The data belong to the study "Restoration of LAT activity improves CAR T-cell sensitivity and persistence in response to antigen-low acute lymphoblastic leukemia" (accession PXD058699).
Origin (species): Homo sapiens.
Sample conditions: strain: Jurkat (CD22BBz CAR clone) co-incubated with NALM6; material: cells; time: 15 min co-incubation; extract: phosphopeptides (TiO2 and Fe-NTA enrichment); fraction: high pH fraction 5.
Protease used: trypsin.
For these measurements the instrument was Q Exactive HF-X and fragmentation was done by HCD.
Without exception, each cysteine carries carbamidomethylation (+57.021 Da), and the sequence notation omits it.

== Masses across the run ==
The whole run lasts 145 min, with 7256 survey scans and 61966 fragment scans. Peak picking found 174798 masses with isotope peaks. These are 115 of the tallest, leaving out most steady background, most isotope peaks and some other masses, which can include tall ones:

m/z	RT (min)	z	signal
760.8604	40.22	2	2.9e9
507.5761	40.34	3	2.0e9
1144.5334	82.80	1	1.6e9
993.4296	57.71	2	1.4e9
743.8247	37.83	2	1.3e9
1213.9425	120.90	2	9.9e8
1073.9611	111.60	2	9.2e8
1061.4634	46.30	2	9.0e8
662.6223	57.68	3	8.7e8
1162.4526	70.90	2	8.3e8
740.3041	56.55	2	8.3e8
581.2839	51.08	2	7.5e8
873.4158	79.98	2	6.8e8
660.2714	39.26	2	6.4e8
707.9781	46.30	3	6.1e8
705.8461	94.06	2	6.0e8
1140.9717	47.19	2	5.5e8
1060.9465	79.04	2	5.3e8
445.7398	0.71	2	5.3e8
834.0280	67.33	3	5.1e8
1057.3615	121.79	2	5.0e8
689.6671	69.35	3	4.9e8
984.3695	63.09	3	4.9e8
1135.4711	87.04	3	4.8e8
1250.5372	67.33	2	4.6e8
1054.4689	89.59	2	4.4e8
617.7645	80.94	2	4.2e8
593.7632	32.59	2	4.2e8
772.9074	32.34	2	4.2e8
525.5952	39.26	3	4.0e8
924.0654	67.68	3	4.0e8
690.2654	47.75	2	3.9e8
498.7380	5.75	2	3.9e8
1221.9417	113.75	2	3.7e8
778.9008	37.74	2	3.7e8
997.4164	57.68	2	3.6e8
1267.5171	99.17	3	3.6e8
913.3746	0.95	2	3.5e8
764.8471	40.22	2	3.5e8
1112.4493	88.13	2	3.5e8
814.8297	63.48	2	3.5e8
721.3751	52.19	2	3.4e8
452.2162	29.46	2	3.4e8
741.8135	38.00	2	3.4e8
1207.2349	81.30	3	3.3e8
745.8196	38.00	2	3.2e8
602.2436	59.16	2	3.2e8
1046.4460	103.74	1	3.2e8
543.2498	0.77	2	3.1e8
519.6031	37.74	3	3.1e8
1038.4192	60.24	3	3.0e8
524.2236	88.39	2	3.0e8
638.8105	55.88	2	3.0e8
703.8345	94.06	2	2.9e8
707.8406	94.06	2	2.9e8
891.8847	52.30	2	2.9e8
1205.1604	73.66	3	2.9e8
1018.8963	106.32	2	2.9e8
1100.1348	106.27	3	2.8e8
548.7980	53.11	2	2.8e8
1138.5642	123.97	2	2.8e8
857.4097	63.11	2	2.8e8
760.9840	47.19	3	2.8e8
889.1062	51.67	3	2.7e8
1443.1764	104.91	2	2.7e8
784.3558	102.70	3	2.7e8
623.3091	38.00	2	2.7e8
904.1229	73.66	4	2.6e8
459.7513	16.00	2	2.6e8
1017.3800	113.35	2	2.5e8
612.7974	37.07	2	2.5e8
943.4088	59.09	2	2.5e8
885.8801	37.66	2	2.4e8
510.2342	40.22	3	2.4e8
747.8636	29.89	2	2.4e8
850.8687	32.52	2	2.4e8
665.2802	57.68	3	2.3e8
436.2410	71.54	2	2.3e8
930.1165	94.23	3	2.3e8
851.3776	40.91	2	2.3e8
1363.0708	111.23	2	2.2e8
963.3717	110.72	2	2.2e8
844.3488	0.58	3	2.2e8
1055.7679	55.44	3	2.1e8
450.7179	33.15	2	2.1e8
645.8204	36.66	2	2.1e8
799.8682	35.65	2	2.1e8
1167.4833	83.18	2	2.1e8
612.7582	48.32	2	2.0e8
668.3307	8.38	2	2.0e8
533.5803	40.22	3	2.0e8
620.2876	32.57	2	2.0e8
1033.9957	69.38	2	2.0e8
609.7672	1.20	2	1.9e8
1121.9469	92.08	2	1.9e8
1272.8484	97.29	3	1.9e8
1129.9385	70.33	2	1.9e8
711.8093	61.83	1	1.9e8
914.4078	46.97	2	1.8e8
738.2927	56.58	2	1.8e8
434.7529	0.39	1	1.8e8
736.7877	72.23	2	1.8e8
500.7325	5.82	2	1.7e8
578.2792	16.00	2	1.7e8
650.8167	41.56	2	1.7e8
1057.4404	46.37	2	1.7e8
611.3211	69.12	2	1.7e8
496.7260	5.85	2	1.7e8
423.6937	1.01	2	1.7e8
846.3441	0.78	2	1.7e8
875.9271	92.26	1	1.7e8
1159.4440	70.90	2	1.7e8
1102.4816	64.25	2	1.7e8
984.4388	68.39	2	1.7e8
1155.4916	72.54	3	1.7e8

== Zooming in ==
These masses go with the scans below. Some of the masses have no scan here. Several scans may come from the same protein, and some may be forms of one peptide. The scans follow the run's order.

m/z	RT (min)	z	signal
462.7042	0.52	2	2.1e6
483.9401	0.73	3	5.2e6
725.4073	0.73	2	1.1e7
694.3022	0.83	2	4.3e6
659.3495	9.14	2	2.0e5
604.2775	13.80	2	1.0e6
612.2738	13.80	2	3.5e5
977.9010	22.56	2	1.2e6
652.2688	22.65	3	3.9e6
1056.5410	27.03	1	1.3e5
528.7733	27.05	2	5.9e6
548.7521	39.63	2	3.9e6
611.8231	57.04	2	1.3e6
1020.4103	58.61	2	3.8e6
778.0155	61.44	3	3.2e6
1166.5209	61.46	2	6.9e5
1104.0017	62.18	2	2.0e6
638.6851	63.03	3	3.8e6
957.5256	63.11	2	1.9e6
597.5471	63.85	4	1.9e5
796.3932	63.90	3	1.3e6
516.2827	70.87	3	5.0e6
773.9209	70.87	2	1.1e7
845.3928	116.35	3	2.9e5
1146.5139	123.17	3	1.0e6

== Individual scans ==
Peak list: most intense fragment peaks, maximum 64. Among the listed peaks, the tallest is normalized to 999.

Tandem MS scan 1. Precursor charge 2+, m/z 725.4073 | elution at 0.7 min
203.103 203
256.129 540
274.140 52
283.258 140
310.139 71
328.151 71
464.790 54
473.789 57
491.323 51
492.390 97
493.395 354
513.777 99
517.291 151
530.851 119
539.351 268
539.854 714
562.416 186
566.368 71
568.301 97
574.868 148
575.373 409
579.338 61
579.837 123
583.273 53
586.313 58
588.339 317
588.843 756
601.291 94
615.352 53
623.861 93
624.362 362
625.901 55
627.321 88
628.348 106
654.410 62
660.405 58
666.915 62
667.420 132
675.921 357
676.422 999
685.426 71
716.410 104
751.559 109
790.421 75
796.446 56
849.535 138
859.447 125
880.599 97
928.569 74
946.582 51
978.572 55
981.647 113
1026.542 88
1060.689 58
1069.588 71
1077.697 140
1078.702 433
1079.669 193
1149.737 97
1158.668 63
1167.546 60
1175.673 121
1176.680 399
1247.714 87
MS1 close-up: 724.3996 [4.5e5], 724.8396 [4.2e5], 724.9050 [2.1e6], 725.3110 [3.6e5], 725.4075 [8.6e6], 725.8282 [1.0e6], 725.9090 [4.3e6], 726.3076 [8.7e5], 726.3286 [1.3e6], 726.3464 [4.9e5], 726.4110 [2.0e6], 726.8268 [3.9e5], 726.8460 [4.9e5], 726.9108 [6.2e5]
Possible peptides:
1) TTAPTEGK[Label:2H(4)]S[Phospho]PLK[Label:2H(4)]K[Label:2H(4)] (confidence 99%)
Labelled peaks: b2 = 203.103, b3-H2O = 256.129, b3 = 274.140, y2 = 283.258, internal PTE-H2O = 310.139, internal PTE = 328.151, y9-H3PO4 2+ = 491.323, y4 = 493.395, internal PTEGK[Label:2H(4)] = 517.291, y10-H3PO4 2+ = 539.854, y5-H3PO4 = 562.416, y11-H3PO4 2+ = 575.373, y10-H2O 2+ = 579.837, b6-H2O = 583.273, y10 2+ = 588.843, y11-H2O 2+ = 615.352, y11 2+ = 624.362, y12-H3PO4 2+ = 625.901, p-H3PO4 2+ = 676.422, p-H2O 2+ = 716.410, y7-H3PO4 = 751.559, b8 = 790.421, y7 = 849.535, b9-H3PO4 = 859.447, y8-H3PO4 = 880.599, y8 = 978.572, y9-H3PO4 = 981.647, b11-H3PO4 = 1069.588, y10-H3PO4 = 1078.702, y11-H3PO4 = 1149.737, y10-H2O = 1158.668, y10 = 1176.680, y11 = 1247.714

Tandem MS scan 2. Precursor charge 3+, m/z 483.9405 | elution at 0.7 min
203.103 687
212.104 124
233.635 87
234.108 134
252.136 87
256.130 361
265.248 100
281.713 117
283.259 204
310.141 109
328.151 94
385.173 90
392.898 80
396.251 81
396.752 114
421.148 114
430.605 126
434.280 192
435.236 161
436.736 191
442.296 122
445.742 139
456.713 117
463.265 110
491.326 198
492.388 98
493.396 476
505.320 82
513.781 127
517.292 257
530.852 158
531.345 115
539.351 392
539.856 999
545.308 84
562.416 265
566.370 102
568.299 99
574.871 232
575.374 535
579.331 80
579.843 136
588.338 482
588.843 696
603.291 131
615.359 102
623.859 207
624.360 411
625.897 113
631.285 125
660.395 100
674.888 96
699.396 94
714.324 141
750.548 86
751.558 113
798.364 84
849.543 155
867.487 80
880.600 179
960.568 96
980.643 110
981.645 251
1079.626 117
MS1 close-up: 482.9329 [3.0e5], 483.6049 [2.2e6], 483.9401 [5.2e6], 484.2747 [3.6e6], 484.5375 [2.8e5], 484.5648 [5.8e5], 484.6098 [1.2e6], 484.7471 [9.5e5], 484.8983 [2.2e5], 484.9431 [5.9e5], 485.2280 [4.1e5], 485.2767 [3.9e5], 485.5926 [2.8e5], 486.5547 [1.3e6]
The same neutral mass as scan 1, at another charge and at about the same time. The peaks in common include scan 1's b2, y2, y4, y7, y10 2+ and y11 2+.
Possible peptides:
1) TTAPTEGK[Label:2H(4)]S[Phospho]PLK[Label:2H(4)]K[Label:2H(4)] (confidence 99%)
Labelled peaks: b2 = 203.103, b3-H2O = 256.130, y2-H2O = 265.248, y5-H3PO4 2+ = 281.713, y2 = 283.259, internal PTE-H2O = 310.141, internal PTE = 328.151, internal PTEG = 385.173, y10 3+ = 392.898, y9-H3PO4 2+ = 491.326, y4 = 493.396, internal PTEGK[Label:2H(4)] = 517.292, y10-H3PO4 2+ = 539.856, y5-H3PO4 = 562.416, y11-H3PO4 2+ = 575.374, y10-H2O 2+ = 579.843, y10 2+ = 588.843, y11-H2O 2+ = 615.359, y11 2+ = 624.360, y12-H3PO4 2+ = 625.897, y5 = 660.395, y12 2+ = 674.888, y7-H3PO4 = 751.558, y7 = 849.543, y8-H3PO4 = 880.600, y8-H2O = 960.568, y9-H3PO4 = 981.645, y9 = 1079.626

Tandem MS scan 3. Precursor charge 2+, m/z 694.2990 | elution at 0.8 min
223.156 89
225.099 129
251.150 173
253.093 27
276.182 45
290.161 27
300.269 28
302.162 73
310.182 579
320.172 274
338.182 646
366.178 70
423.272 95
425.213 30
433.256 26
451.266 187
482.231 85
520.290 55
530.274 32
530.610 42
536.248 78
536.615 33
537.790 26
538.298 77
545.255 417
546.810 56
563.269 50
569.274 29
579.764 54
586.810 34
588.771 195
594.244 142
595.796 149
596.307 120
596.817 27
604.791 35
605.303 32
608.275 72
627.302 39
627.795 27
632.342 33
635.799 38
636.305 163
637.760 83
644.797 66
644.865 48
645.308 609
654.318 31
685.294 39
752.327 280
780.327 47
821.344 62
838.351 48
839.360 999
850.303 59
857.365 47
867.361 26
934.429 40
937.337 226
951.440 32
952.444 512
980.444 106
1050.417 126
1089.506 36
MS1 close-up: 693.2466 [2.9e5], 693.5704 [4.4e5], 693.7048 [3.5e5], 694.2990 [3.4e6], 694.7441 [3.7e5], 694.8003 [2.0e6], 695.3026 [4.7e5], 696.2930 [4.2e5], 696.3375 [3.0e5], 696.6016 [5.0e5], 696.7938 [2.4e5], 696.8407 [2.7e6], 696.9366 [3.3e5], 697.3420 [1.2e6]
Possible peptides:
1) ISHLSGSGS[Phospho]GDER[Label:13C(6)] (confidence 75%)
2) ISHLSGS[Phospho]GSGDER[Label:13C(6)] (confidence 25%)
The site of the modification is ambiguous.
Labelled peaks (first sequence): internal HL-CO = 223.156, internal SH = 225.099, internal HL = 251.150, y2 = 310.182, b3-H2O = 320.172, b3 = 338.182, a4 = 423.272, y3 = 425.213, b4-H2O = 433.256, b4 = 451.266, y4 = 482.231, b5-H2O = 520.290, b5 = 538.298, y11-H3PO4 2+ = 545.255, y12-H3PO4 2+ = 588.771, y11 2+ = 594.244, y6-H3PO4 = 608.275, y12 2+ = 637.760, p-H3PO4 2+ = 645.308, p-H2O 2+ = 685.294, y8-H3PO4 = 752.327, y9-H3PO4 = 839.360, y8 = 850.303, y9 = 937.337, y10-H3PO4 = 952.444, b11-H3PO4 = 980.444, y10 = 1050.417, y11-H3PO4 = 1089.506

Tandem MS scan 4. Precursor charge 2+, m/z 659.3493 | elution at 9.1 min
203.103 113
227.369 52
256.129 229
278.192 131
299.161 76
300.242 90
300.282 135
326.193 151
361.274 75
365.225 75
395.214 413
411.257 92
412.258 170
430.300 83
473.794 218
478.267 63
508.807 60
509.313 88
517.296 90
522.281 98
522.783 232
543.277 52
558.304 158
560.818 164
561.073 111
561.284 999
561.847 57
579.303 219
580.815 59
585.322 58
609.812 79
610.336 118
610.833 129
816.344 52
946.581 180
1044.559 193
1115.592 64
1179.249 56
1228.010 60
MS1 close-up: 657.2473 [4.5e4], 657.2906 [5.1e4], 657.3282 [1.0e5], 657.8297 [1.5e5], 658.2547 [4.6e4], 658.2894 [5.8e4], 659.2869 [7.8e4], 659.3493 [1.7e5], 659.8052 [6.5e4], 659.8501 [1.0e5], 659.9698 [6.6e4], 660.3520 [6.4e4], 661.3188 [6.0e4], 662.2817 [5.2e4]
Relative to scan 2, the neutral mass is about 132.12 Da lighter. Recurring here: that scan's b2. Shifted by that mass, divided by the ion's charge: scan 2's y4 to 361.274 (y3 here), y10 2+ to 522.783 (y9 2+ here), y11 2+ to 558.304 (y10 2+ here).
Possible peptides:
1) TTAPTEGK[Label:2H(4)]S[Phospho]PLK[Label:2H(4)] (confidence 70%)
Labelled peaks: b2 = 203.103, b3-H2O = 256.129, y3 = 361.274, y4-H3PO4 = 430.300, y9-H3PO4 2+ = 473.794, y10-H3PO4 2+ = 509.313, internal PTEGK[Label:2H(4)] = 517.296, y9 2+ = 522.783, y10 2+ = 558.304, y9-H3PO4 = 946.581, y9 = 1044.559, y10 = 1115.592

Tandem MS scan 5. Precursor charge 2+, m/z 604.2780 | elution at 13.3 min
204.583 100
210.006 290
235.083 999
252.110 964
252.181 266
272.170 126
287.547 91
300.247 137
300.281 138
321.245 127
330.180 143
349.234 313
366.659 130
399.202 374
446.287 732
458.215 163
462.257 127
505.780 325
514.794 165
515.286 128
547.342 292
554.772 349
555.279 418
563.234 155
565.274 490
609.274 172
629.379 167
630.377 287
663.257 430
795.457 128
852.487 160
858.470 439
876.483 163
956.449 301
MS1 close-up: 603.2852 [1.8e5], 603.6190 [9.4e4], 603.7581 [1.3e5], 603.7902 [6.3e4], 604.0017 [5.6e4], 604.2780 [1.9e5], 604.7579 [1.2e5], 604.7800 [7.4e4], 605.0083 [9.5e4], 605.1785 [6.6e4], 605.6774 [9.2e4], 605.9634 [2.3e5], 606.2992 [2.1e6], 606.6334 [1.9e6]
Possible peptides:
1) NHPMT[Phospho]PEAVK[Label:2H(4)] (confidence 80%)
Labelled peaks: b2-NH3 = 235.083, b2 = 252.110, y3 = 321.245, y5 = 547.342, p-H3PO4 2+ = 555.279, b5-H3PO4 = 563.234, y6-H3PO4 = 630.377, y8-H3PO4 = 858.470, y8 = 956.449

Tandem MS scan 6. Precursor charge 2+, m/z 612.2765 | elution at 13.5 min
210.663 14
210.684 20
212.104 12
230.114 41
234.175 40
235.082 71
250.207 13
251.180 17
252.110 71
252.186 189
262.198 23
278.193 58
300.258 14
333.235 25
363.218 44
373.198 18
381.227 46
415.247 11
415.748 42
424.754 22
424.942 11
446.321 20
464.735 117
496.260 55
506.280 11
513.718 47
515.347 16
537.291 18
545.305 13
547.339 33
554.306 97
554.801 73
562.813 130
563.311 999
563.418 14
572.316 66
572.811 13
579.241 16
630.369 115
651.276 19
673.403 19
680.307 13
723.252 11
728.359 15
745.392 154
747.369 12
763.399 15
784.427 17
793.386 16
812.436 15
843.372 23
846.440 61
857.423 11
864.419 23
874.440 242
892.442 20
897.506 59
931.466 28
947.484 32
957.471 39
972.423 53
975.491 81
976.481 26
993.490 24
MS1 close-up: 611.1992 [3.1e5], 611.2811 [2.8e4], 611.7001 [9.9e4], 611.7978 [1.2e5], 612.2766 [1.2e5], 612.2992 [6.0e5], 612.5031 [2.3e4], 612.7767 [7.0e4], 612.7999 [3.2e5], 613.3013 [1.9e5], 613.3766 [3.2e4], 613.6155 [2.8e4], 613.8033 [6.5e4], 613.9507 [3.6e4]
Possible peptides:
1) NHPM[Oxidation]T[Phospho]PEAVK[Label:2H(4)] (confidence 55%)
Labelled peaks: b2-NH3 = 235.082, y2 = 250.207, b2 = 252.110, y5 = 547.339, b5-H3PO4 = 579.241, y6 = 728.359

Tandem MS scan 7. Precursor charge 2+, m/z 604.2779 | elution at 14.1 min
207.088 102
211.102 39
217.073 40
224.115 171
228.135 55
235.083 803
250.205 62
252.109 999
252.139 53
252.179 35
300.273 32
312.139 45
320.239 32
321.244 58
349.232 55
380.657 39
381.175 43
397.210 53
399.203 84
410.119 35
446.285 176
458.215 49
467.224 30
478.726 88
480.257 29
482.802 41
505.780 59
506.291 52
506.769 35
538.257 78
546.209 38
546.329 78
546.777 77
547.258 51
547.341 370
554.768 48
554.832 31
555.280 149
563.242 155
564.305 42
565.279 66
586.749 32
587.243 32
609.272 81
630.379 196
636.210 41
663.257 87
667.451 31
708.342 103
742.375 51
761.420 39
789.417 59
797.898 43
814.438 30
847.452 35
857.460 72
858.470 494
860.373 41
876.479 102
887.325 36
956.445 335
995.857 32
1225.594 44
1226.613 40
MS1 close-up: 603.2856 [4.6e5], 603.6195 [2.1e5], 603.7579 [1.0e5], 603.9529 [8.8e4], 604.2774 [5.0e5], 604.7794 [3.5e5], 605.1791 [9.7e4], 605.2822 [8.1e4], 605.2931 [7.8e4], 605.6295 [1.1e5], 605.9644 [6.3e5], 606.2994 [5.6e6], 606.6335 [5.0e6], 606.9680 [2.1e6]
Possible peptides:
1) NHPMT[Phospho]PEAVK[Label:2H(4)] (confidence 99%)
Labelled peaks: a2 = 224.115, b2-NH3 = 235.083, y2 = 250.205, b2 = 252.109, y3 = 321.244, internal PEAV = 397.210, y8 2+ = 478.726, y9-H2O 2+ = 538.257, y9 2+ = 547.258, y5 = 547.341, p-H3PO4 2+ = 555.280, b5-H3PO4 = 563.242, y6-H3PO4 = 630.379, internal PMT[Phospho]PE = 636.210, y7-H3PO4 = 761.420, y8-H3PO4 = 858.470, b8-H3PO4 = 860.373, b7 = 887.325, y8 = 956.445

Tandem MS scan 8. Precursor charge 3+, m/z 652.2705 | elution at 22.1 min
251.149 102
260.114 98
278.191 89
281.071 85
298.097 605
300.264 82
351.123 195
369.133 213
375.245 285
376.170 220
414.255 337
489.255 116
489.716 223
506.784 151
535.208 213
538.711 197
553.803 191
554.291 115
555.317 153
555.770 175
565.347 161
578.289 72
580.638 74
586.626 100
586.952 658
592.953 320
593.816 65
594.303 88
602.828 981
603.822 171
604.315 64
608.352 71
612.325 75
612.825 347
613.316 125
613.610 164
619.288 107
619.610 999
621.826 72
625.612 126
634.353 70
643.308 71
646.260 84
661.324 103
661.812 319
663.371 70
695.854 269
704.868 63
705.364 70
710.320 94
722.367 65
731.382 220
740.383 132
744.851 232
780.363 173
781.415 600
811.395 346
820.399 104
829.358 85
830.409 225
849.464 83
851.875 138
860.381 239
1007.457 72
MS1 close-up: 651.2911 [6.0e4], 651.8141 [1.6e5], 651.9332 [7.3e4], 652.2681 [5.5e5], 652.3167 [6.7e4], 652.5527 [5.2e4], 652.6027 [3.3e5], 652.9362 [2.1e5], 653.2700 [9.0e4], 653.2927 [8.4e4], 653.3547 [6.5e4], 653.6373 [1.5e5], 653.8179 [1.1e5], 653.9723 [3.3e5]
Possible peptides:
1) HCAPS[Phospho]PDR[Label:13C(6)]S[Phospho]PELSSSR[Label:13C(6)] (confidence 90%)
Labelled peaks: y2-NH3 = 251.149, b2 = 298.097, b3-H2O = 351.123, b3 = 369.133, y9-H3PO4 2+ = 506.784, b5-H3PO4 = 535.208, b9-H3PO4 2+ = 538.711, y5 = 555.317, y9 2+ = 555.770, y11-H3PO4 2+ = 612.825, p-H3PO4 3+ = 619.610, p-H2O 3+ = 646.260, y11 2+ = 661.812, y13-H3PO4 2+ = 744.851, y14-H3PO4 2+ = 780.363, y7 = 781.415, y14 2+ = 829.358, y15-H3PO4 2+ = 860.381

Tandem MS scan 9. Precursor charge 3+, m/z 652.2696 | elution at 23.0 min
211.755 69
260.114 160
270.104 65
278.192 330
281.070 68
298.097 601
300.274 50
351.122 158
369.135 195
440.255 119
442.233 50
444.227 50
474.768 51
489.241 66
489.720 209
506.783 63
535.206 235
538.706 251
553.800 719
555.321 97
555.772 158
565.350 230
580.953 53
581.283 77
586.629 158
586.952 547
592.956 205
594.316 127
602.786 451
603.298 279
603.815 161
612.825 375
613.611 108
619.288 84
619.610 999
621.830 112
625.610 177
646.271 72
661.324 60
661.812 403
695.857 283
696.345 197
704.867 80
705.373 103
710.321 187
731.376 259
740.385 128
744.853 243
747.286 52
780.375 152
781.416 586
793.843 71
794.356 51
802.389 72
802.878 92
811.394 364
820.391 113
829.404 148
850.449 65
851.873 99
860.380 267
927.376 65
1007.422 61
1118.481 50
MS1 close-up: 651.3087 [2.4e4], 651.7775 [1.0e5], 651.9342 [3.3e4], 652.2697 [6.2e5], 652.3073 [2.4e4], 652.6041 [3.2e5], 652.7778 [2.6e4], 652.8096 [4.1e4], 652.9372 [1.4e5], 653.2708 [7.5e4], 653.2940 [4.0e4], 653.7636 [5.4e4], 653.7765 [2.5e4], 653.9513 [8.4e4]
Same precursor as scan 8. Recurring here: that scan's b2, b3, y5, y7, y9 2+ and y11 2+.
Possible peptides:
1) HCAPS[Phospho]PDR[Label:13C(6)]S[Phospho]PELSSSR[Label:13C(6)] (confidence 99%)
Labelled peaks: a2 = 270.104, b2 = 298.097, b3-H2O = 351.122, b3 = 369.135, y4 = 442.233, y9-H3PO4 2+ = 506.783, b5-H3PO4 = 535.206, b9-H3PO4 2+ = 538.706, y5 = 555.321, y9 2+ = 555.772, y11-H3PO4 2+ = 612.825, p-H3PO4 3+ = 619.610, p-H2O 3+ = 646.271, y11 2+ = 661.812, y13-H3PO4 2+ = 744.853, b7-H3PO4 = 747.286, y14-H3PO4 2+ = 780.375, y7 = 781.416, y13 2+ = 793.843, y15-H3PO4 2+ = 860.380

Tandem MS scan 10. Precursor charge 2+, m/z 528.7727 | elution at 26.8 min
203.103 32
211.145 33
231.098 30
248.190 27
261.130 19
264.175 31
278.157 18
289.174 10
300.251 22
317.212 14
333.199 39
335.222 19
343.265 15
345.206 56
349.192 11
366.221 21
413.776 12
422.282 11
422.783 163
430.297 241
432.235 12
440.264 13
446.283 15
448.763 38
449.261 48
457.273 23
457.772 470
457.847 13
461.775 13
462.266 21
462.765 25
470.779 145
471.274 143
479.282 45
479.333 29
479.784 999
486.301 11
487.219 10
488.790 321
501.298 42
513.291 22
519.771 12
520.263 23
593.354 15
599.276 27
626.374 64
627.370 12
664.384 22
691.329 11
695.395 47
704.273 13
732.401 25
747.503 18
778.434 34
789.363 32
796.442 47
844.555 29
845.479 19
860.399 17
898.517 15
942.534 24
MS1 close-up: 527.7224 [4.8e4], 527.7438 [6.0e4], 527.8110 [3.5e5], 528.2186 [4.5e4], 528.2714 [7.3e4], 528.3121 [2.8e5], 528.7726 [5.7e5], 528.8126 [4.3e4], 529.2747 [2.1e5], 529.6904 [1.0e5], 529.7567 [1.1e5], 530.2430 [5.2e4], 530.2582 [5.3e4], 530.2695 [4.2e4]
Possible peptides:
1) R[Label:13C(6)]TS[Phospho]LFANR[Label:13C(6)] (confidence 98%)
Labelled peaks: b2 = 264.175, y2-NH3 = 278.157, b3-H3PO4 = 333.199, y3-NH3 = 349.192, y3 = 366.221, b4-H3PO4 = 446.283, p-H3PO4 2+ = 479.784, y4 = 513.291, p-H2O 2+ = 519.771, p-NH3 2+ = 520.263, b5-H3PO4 = 593.354, y5 = 626.374, b6-H3PO4 = 664.384, b5 = 691.329, y6-H3PO4 = 695.395, b7-H3PO4 = 778.434, y7-H3PO4 = 796.442

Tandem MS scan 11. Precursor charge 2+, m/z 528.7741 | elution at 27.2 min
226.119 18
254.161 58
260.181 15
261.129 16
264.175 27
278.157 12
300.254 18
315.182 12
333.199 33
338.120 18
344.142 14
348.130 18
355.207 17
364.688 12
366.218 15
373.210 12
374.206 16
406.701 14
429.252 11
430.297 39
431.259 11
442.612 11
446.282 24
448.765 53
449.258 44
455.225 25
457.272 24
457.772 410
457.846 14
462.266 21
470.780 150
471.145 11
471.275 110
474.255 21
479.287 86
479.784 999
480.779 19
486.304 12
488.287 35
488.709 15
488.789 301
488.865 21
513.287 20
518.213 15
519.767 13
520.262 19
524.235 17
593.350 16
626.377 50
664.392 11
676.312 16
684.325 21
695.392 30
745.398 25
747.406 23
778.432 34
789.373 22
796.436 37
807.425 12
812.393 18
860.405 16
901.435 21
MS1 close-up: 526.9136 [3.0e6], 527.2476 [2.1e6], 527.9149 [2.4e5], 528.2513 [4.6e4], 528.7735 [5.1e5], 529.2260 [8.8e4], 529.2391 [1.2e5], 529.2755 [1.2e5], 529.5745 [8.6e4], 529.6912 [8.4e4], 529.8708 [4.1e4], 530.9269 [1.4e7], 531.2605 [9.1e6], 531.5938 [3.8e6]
Same precursor as scan 10 and at about the same time. Recurring here: that scan's b2, y3, y4 and y5.
Possible peptides:
1) R[Label:13C(6)]TS[Phospho]LFANR[Label:13C(6)] (confidence 90%)
2) R[Label:13C(6)]T[Phospho]SLFANR[Label:13C(6)] (confidence 5%)
The site of the modification is ambiguous.
Labelled peaks (first sequence): b2 = 264.175, y2-NH3 = 278.157, b3-H3PO4 = 333.199, y3 = 366.218, b4-H3PO4 = 446.282, p-H3PO4 2+ = 479.784, y4 = 513.287, p-H2O 2+ = 519.767, p-NH3 2+ = 520.262, b5-H3PO4 = 593.350, y5 = 626.377, b6-H3PO4 = 664.392, y6-H3PO4 = 695.392, b7-H3PO4 = 778.432, y7-H3PO4 = 796.436

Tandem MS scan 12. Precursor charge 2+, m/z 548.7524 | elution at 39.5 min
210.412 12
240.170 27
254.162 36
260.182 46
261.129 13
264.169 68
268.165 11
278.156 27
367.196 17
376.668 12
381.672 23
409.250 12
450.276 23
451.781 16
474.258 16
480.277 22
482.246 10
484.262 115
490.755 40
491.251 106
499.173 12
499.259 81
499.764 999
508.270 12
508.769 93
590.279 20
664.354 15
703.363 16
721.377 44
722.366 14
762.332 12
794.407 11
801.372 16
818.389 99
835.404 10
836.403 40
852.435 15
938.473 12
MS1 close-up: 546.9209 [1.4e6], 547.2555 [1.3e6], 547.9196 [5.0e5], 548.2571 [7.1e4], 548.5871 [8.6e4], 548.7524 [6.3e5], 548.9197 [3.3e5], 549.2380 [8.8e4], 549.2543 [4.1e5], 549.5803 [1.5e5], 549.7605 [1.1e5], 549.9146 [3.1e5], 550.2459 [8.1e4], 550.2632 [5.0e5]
Possible peptides:
1) R[Label:13C(6)]DGWS[Phospho]LDR[Label:13C(6)] (confidence 99%)
Labelled peaks: b4 2+ = 261.129, b2 = 278.156, y5 2+ = 381.672, y3 = 409.250, p-H3PO4 2+ = 499.764, b5-H3PO4 = 590.279, y5-H3PO4 = 664.354, b6-H3PO4 = 703.363, y6-H3PO4 = 721.377, y5 = 762.332, b7-H3PO4 = 818.389, y7-H3PO4 = 836.403

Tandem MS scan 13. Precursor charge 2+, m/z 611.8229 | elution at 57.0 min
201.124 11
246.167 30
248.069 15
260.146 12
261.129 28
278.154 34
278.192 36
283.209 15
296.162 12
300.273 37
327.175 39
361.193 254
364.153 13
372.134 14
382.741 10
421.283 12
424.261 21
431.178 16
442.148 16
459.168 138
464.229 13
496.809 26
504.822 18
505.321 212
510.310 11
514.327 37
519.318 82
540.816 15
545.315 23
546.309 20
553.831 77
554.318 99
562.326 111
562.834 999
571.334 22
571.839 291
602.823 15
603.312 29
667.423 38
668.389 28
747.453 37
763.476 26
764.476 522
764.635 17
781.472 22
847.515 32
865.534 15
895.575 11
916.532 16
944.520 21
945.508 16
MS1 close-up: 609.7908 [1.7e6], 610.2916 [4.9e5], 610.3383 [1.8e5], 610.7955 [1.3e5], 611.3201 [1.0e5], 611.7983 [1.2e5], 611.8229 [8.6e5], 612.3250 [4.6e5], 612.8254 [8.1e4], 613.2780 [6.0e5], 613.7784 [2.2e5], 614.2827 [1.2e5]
Possible peptides:
1) DR[Label:13C(6)]T[Phospho]PPLLYR[Label:13C(6)] (confidence 99%)
Labelled peaks: b2-H2O = 260.146, b2-NH3 = 261.129, b2 = 278.154, y2-NH3 = 327.175, b3-H3PO4 = 361.193, y6 2+ = 382.741, internal PPLL = 421.283, y7-H3PO4 2+ = 424.261, a3 = 431.178, b3-NH3 = 442.148, b3 = 459.168, y8-H3PO4 2+ = 505.321, p-H3PO4 2+ = 562.834, p-H2O 2+ = 602.823, p-NH3 2+ = 603.312, y5 = 667.423, y6-NH3 = 747.453, y6 = 764.476, b7-H3PO4 = 781.472, y7-H3PO4 = 847.515, b8-H3PO4 = 944.520

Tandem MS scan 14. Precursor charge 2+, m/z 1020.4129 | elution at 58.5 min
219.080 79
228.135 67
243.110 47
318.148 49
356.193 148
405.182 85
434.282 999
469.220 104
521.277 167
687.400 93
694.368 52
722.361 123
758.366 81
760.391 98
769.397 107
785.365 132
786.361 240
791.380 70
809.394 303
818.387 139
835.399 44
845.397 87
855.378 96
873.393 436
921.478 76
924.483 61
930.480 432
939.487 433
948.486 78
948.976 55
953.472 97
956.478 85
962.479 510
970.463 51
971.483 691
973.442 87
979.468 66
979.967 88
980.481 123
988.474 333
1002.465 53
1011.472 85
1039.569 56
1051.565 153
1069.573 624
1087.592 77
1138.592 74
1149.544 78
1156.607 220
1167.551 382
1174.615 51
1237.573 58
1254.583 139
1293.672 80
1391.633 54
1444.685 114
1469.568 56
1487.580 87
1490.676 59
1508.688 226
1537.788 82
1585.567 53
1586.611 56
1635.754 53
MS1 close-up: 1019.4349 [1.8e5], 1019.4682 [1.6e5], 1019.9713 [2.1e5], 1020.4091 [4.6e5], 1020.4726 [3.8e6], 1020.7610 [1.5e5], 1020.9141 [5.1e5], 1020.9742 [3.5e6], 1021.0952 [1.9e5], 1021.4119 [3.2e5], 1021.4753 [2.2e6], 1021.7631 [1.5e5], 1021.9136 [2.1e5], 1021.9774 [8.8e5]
Possible peptides:
1) LNQVCFDDDGTSS[Phospho]PQDR[Label:13C(6)] (confidence 35%)
2) LNQVCFDDDGTS[Phospho]SPQDR[Label:13C(6)] (confidence 10%)
3) LNQVCFDDDGT[Phospho]SSPQDR[Label:13C(6)] (confidence 5%)
The site of the modification is ambiguous.
Labelled peaks (first sequence): b2 = 228.135, b3 = 356.193, y4 = 521.277, y8-H3PO4 = 835.399, y13-H3PO4 = 1487.580, y13 = 1585.567

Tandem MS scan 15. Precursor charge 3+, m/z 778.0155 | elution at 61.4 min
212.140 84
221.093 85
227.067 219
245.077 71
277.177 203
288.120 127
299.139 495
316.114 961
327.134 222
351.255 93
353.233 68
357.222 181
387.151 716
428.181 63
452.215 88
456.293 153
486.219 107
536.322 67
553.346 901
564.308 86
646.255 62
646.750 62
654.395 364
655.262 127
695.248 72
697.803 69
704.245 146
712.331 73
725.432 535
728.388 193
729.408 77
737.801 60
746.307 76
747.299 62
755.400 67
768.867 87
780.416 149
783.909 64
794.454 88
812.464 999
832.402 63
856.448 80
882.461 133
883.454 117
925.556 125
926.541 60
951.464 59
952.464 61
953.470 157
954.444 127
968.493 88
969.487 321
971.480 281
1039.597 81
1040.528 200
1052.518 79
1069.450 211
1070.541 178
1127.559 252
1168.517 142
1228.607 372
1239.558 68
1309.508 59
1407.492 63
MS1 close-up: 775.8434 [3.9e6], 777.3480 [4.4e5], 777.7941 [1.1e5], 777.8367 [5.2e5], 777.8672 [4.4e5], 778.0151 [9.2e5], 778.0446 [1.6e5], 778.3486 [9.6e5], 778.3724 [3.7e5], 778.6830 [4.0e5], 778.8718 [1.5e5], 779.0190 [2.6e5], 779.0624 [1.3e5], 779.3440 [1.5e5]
Possible peptides:
1) YGTM[Oxidation]AEGRS[Phospho]EDNLSATPPALR (confidence 98%)
Labelled peaks: b2 = 221.093, y5 2+ = 277.177, y4 = 456.293, y5-NH3 = 536.322, y5 = 553.346, y6 = 654.395, b12-H3PO4 2+ = 655.262, b12-H2O 2+ = 695.248, b12 2+ = 704.245, y7 = 725.432, y8-H2O = 794.454, y8 = 812.464, y15 2+ = 832.402, y17-H3PO4 2+ = 883.454, y9 = 925.556, y10 = 1039.597, b12-H3PO4 = 1309.508, b12 = 1407.492

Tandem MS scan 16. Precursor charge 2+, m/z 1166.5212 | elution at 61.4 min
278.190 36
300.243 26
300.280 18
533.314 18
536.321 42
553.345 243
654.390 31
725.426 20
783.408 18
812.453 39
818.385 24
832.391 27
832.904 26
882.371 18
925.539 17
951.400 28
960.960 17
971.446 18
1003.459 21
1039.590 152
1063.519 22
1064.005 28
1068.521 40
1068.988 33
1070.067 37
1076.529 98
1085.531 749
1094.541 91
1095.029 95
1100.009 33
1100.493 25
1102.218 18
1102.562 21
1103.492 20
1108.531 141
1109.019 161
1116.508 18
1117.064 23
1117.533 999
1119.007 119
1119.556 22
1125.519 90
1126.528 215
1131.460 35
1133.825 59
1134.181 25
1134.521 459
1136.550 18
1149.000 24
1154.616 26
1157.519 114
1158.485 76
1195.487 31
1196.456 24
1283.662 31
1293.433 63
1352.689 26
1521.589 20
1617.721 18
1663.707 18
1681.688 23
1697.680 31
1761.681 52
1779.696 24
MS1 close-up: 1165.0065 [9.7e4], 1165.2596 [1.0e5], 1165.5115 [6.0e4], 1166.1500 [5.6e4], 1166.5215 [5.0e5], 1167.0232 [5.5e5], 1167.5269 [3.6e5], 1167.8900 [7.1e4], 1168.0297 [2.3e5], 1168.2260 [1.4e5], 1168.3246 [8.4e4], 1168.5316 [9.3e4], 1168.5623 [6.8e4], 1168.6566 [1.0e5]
Same neutral mass as scan 15, in a different charge state and at about the same time. The peaks in common include scan 15's y5, y6, y7, y8, y9, y10 and y15 2+.
Possible peptides:
1) YGTM[Oxidation]AEGRS[Phospho]EDNLSATPPALR (confidence 99%)
Labelled peaks: y5-NH3 = 536.321, y5 = 553.345, y6 = 654.390, y7 = 725.426, y15-H3PO4 2+ = 783.408, y8 = 812.453, y15 2+ = 832.391, b8 = 882.371, y9 = 925.539, b9-H3PO4 = 951.400, y10 = 1039.590, p-H3PO4 2+ = 1117.533, y11 = 1154.616, p-H2O 2+ = 1157.519, b11-H3PO4 = 1195.487, y12 = 1283.662, b11 = 1293.433, y13-H3PO4 = 1352.689, b16-H3PO4 = 1681.688, b16-H2O = 1761.681, b16 = 1779.696

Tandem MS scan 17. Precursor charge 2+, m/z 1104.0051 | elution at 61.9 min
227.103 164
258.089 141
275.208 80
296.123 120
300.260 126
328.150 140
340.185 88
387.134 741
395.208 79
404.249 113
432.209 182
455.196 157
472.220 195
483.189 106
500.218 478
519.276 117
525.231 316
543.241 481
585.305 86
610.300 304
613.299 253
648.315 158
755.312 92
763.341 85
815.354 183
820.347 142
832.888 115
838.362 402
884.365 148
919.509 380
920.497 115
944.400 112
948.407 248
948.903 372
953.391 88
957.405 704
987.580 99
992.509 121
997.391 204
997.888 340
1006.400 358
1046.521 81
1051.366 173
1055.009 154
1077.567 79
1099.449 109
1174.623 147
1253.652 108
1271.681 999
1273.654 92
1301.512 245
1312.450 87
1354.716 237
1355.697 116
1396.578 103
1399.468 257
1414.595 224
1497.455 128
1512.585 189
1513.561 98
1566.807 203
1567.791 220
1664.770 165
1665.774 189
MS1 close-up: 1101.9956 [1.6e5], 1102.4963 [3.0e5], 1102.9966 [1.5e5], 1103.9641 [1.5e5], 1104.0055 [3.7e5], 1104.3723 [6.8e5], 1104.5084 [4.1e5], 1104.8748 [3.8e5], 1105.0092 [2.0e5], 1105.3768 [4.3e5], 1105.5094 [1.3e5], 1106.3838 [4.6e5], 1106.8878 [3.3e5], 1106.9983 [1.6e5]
Possible peptides:
1) TPESQPDT[Phospho]PPGTPLVSQDEK[Label:2H(4)] (confidence 90%)
Labelled peaks: b3 = 328.150, y3 = 395.208, b5-H2O = 525.231, b5 = 543.241, y5 = 610.300, b7 = 755.312, y15 2+ = 832.888, b8-H3PO4 = 838.362, y8 = 919.509, p-H3PO4 2+ = 1055.009, y10 = 1077.567, y11 = 1174.623, y12 = 1271.681, y13-H3PO4 = 1354.716, y15-H3PO4 = 1566.807, y15 = 1664.770, y15 isotope = 1665.774

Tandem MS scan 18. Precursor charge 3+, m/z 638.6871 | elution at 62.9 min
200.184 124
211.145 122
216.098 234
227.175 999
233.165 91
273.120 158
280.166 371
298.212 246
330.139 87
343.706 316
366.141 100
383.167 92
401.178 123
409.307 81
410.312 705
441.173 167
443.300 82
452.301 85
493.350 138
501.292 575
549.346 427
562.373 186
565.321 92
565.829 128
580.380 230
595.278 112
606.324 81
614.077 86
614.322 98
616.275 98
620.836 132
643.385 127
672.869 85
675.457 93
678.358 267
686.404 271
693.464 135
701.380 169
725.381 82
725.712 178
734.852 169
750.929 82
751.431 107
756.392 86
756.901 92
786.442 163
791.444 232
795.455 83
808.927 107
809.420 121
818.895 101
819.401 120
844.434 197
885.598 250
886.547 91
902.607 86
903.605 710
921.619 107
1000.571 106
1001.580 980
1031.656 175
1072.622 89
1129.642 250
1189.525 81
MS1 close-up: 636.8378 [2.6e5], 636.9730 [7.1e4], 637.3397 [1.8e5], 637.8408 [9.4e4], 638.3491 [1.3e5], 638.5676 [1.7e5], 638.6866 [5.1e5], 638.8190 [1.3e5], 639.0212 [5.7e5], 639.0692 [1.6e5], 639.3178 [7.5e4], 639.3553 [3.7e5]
Possible peptides:
1) LLASQGSQGAPLLST[Phospho]PK[Label:2H(4)]R[Label:13C(6)] (confidence 95%)
Labelled peaks: internal PL = 211.145, internal SQ = 216.098, b2 = 227.175, internal SQG = 273.120, b3 = 298.212, internal GSQG = 330.139, internal QGSQ = 401.178, y3 = 410.312, y8-H3PO4 2+ = 452.301, y4-H3PO4 = 493.350, y8 2+ = 501.292, y10 2+ = 565.321, y5-H3PO4 = 580.380, y11-NH3 2+ = 620.836, y12 2+ = 672.869, y5 = 678.358, y6-H3PO4 = 693.464, y13 2+ = 701.380, y14-NH3 2+ = 756.901, y6 = 791.444, y16-H3PO4 2+ = 795.455, y15 2+ = 808.927, y16 2+ = 844.434, y8-H3PO4 = 903.605, y8 = 1001.580, y10-H3PO4 = 1031.656, y9 = 1072.622, y10 = 1129.642

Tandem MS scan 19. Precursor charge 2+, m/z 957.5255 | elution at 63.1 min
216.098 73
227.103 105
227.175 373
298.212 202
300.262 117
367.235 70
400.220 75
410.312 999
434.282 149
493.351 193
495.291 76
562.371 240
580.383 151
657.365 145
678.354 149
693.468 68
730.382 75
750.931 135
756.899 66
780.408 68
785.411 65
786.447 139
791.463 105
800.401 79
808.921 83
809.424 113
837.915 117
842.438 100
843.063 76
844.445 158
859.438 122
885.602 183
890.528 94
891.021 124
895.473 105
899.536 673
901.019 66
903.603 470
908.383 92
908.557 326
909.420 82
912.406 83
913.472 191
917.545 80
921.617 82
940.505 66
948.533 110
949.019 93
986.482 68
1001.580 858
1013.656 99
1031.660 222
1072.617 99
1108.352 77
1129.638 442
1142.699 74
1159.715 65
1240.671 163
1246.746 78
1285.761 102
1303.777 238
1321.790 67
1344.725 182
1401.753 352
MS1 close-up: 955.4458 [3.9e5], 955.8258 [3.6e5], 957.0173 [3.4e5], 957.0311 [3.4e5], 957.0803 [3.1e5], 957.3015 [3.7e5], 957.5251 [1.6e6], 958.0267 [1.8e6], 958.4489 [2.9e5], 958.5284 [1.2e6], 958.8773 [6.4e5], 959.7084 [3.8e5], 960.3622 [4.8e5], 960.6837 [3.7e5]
The same neutral mass as scan 18, in a different charge state and at about the same time. The peaks in common include scan 18's b3, y3, y5, y8, y9, y10, y15 2+ and y16 2+.
Possible peptides:
1) LLASQGSQGAPLLST[Phospho]PK[Label:2H(4)]R[Label:13C(6)] (confidence 95%)
Labelled peaks: internal SQ = 216.098, b2 = 227.175, b3 = 298.212, b4-H2O = 367.235, internal LASQ = 400.220, y3 = 410.312, y4-H3PO4 = 493.351, b5-H2O = 495.291, y5-H3PO4 = 580.383, b7 = 657.365, y5 = 678.354, y6-H3PO4 = 693.468, y14-NH3 2+ = 756.899, b8 = 785.411, y15-NH3 2+ = 800.401, y15 2+ = 808.921, y15 2+ isotope = 809.424, b9 = 842.438, y16 2+ = 844.445, b10-H2O = 895.473, y8-H3PO4 = 903.603, b10 = 913.472, p-H2O 2+ = 948.533, p-NH3 2+ = 949.019, y8 = 1001.580, y10-H3PO4 = 1031.660, y9 = 1072.617, y10 = 1129.638, y11-H3PO4 = 1159.715, y11-NH3 = 1240.671, y12-H3PO4 = 1246.746, y13-H3PO4 = 1303.777, y12 = 1344.725, y13 = 1401.753

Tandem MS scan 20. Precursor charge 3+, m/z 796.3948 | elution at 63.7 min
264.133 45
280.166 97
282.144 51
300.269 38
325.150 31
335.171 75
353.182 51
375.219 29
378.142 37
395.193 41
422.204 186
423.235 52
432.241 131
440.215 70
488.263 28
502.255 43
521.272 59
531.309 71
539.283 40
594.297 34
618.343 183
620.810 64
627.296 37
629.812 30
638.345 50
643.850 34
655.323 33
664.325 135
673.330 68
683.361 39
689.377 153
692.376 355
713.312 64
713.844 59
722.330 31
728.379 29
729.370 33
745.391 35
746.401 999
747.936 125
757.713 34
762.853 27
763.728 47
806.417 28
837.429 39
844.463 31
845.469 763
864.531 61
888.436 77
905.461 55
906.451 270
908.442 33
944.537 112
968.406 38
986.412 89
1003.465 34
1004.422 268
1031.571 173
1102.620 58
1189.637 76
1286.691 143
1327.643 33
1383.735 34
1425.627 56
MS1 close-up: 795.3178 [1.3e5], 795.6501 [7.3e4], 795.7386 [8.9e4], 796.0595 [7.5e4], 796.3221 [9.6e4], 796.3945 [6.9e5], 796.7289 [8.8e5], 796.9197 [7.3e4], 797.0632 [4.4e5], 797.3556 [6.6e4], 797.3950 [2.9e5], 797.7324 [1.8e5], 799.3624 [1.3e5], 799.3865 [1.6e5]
Possible peptides:
1) S[Phospho]PLDK[Label:2H(4)]DTYPPSASVVGASVGGHR[Label:13C(6)] (confidence 99%)
Labelled peaks: internal PPS-H2O = 264.133, b3-H3PO4 = 280.166, internal PPS = 282.144, internal PPSA = 353.182, y3 = 375.219, b3 = 378.142, b4-H3PO4 = 395.193, y9 2+ = 423.235, y4 = 432.241, internal PPSAS = 440.215, b9-H3PO4 2+ = 502.255, y5 = 531.309, internal PPSASV = 539.283, b11-H3PO4 2+ = 594.297, y6 = 618.343, b12-H3PO4 2+ = 629.812, y14 2+ = 643.850, b13-H3PO4 2+ = 673.330, y7 = 689.377, y15 2+ = 692.376, b13-H2O 2+ = 713.312, y8-NH3 = 729.370, y8 = 746.401, b14-H2O 2+ = 762.853, p-H3PO4 3+ = 763.728, y9 = 845.469, b8-H3PO4 = 906.451, y10 = 944.537, b8-H2O = 986.412, b8 = 1004.422, y11 = 1031.571, y13 = 1189.637, y14 = 1286.691, y15 = 1383.735, b13-H2O = 1425.627

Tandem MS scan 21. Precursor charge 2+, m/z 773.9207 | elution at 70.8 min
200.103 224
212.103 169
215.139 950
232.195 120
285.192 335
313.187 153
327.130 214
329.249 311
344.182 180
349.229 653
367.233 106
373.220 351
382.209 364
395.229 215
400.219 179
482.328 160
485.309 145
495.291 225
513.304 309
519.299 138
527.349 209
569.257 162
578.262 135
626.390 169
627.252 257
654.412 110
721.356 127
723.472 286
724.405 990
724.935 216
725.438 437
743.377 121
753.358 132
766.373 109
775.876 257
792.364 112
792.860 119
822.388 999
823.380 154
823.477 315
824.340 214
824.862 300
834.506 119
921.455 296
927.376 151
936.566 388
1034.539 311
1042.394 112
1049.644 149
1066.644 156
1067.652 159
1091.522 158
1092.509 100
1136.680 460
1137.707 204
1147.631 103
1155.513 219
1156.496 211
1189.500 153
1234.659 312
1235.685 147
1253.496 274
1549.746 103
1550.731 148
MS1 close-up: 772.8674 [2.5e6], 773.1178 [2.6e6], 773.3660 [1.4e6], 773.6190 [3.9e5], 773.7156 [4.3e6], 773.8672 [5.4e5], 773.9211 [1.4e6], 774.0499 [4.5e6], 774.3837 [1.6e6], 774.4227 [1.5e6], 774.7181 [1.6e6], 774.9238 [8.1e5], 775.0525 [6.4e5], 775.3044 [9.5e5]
Possible peptides:
1) AAGISLIVPGKS[Phospho]PTR (confidence 99%)
Labelled peaks: b3 = 200.103, a4 = 285.192, b4 = 313.187, internal IVPG = 367.233, y3 = 373.220, b5-H2O = 382.209, b5 = 400.219, a6 = 485.309, b6-H2O = 495.291, b6 = 513.304, b7 = 626.390, y7-H3PO4 = 724.405, p-H3PO4 2+ = 724.935, y7 = 822.388, y8-H3PO4 = 823.477, y8 = 921.455, y9-H3PO4 = 936.566, y9 = 1034.539, y10-H3PO4 = 1049.644, y11-H3PO4 = 1136.680, y10 = 1147.631, y11 = 1234.659

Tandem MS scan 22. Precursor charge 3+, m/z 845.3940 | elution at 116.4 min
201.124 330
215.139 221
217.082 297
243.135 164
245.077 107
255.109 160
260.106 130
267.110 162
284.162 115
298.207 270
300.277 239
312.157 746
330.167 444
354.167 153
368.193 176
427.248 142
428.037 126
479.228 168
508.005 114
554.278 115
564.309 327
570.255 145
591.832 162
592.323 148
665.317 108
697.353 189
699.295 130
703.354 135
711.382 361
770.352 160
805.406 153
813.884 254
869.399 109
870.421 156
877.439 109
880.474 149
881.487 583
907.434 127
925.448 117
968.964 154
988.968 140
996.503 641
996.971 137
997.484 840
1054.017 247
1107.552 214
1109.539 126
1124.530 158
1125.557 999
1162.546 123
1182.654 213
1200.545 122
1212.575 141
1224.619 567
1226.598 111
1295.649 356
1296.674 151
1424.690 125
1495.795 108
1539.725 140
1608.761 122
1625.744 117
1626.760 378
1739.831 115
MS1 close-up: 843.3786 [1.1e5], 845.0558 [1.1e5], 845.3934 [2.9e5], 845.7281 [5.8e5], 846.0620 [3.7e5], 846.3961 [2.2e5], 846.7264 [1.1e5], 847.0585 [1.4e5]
Possible peptides:
1) ISELGS[Phospho]QLSDEAVEDGLFHEFK[Label:2H(4)] (confidence 99%)
Labelled peaks: b2 = 201.124, internal EL-CO = 215.139, internal SE = 217.082, internal EL = 243.135, internal DE = 245.077, internal HE = 267.110, y2 = 298.207, b3-H2O = 312.157, b3 = 330.167, y3 = 427.248, y9-H2O 2+ = 554.278, y4 = 564.309, b7-H3PO4 = 697.353, y5 = 711.382, y13 2+ = 770.352, y14 2+ = 813.884, y15 2+ = 870.421, y7 = 881.487, y16-H2O 2+ = 925.448, y17-H3PO4 2+ = 968.964, y8 = 996.503, y18-H3PO4 2+ = 997.484, y19-H3PO4 2+ = 1054.017, y9-H2O = 1107.552, y9 = 1125.557, b12-H3PO4 = 1212.575, y10 = 1224.619, y11 = 1295.649, y12 = 1424.690, y13 = 1539.725, y14-H2O = 1608.761, y14 = 1626.760, y15 = 1739.831

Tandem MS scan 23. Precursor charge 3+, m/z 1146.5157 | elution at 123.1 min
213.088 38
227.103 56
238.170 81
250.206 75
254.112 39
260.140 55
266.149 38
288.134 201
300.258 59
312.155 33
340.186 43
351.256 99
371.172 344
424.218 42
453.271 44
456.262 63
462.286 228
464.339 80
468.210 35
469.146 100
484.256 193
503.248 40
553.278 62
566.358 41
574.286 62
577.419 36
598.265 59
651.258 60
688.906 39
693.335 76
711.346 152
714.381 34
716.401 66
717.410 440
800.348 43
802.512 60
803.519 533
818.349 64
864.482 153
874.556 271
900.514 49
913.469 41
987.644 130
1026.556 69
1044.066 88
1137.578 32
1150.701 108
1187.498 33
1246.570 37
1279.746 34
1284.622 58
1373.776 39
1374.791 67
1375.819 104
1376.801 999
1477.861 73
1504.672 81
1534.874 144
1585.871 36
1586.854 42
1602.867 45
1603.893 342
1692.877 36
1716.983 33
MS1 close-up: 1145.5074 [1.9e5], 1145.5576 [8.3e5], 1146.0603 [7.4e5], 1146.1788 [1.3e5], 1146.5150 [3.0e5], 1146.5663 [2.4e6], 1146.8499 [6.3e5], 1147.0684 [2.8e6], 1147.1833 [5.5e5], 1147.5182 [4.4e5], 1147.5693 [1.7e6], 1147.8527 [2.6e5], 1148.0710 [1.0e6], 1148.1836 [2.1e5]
Possible peptides:
1) IGFPETTEEELEEIASENS[Phospho]DCIFPSAPDVK[Label:2H(4)] (confidence 45%)
2) IGFPETTEEELEEIAS[Phospho]ENSDCIFPSAPDVK[Label:2H(4)] (confidence 15%)
The site of the modification is ambiguous.
Labelled peaks (first sequence): y2 = 250.206, y4 = 462.286, y7 = 717.410, y8 = 864.482, y10 = 1137.578, b11 = 1246.570, b13 = 1504.672

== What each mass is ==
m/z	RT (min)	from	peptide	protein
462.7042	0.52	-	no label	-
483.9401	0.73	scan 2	TTAPTEGK[Label:2H(4)]S[Phospho]PLK[Label:2H(4)]K[Label:2H(4)]	RBM15
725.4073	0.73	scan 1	TTAPTEGK[Label:2H(4)]S[Phospho]PLK[Label:2H(4)]K[Label:2H(4)]	RBM15
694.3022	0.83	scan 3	ISHLSGSGS[Phospho]GDER[Label:13C(6)] (site uncertain)	RBM15
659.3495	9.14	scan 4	TTAPTEGK[Label:2H(4)]S[Phospho]PLK[Label:2H(4)] (uncertain)	RBM15, if the peptide is right
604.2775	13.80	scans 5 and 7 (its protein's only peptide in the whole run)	NHPMT[Phospho]PEAVK[Label:2H(4)]	HSD17B4 (rests on one peptide)
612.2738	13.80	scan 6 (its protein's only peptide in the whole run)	NHPM[Oxidation]T[Phospho]PEAVK[Label:2H(4)] (uncertain)	HSD17B4, if the peptide is right (rests on one peptide)
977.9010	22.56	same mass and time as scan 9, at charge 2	HCAPS[Phospho]PDR[Label:13C(6)]S[Phospho]PELSSSR[Label:13C(6)]	RBM15
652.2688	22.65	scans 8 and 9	HCAPS[Phospho]PDR[Label:13C(6)]S[Phospho]PELSSSR[Label:13C(6)]	RBM15
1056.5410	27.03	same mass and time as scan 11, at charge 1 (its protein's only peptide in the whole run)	R[Label:13C(6)]TS[Phospho]LFANR[Label:13C(6)] (site uncertain)	AGAP2 (rests on one peptide)
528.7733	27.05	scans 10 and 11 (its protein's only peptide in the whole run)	R[Label:13C(6)]TS[Phospho]LFANR[Label:13C(6)]	AGAP2 (rests on one peptide)
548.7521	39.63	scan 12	R[Label:13C(6)]DGWS[Phospho]LDR[Label:13C(6)]	RBM15
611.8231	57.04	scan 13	DR[Label:13C(6)]T[Phospho]PPLLYR[Label:13C(6)]	RBM15
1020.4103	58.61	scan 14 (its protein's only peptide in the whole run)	LNQVCFDDDGTSS[Phospho]PQDR[Label:13C(6)] (only a guess)	NUP93, if the peptide is right (rests on one peptide)
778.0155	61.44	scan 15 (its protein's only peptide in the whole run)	YGTM[Oxidation]AEGRS[Phospho]EDNLSATPPALR	GIMAP5 (rests on one peptide)
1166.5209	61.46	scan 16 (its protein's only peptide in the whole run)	YGTM[Oxidation]AEGRS[Phospho]EDNLSATPPALR	GIMAP5 (rests on one peptide)
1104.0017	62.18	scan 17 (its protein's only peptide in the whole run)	TPESQPDT[Phospho]PPGTPLVSQDEK[Label:2H(4)]	PNKP (rests on one peptide)
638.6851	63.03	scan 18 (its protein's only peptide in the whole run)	LLASQGSQGAPLLST[Phospho]PK[Label:2H(4)]R[Label:13C(6)]	KIF22 (rests on one peptide)
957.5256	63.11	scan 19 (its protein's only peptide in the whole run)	LLASQGSQGAPLLST[Phospho]PK[Label:2H(4)]R[Label:13C(6)]	KIF22 (rests on one peptide)
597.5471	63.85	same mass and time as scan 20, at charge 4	S[Phospho]PLDK[Label:2H(4)]DTYPPSASVVGASVGGHR[Label:13C(6)]	RBM15
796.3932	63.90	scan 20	S[Phospho]PLDK[Label:2H(4)]DTYPPSASVVGASVGGHR[Label:13C(6)]	RBM15
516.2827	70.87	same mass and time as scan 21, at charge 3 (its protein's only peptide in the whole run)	AAGISLIVPGKS[Phospho]PTR	RAP1GAP (rests on one peptide)
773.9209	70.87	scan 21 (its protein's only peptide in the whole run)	AAGISLIVPGKS[Phospho]PTR	RAP1GAP (rests on one peptide)
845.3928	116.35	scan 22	ISELGS[Phospho]QLSDEAVEDGLFHEFK[Label:2H(4)]	RBM15
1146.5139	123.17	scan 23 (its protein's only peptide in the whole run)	IGFPETTEEELEEIASENS[Phospho]DCIFPSAPDVK[Label:2H(4)] (only a guess)	STRAP, if the peptide is right (rests on one peptide)

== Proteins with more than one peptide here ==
- Scans 1, 2, 3, 8, 9, 12, 13, 20 and 22: 7 peptides of RNA-binding protein 15 (RBM15, Q96T37). These scans cover residues 174-195, 204-216, 259-281, 566-574, 618-625, 666-681 and 733-745 of its 977 residues. Scan 4 may belong here too.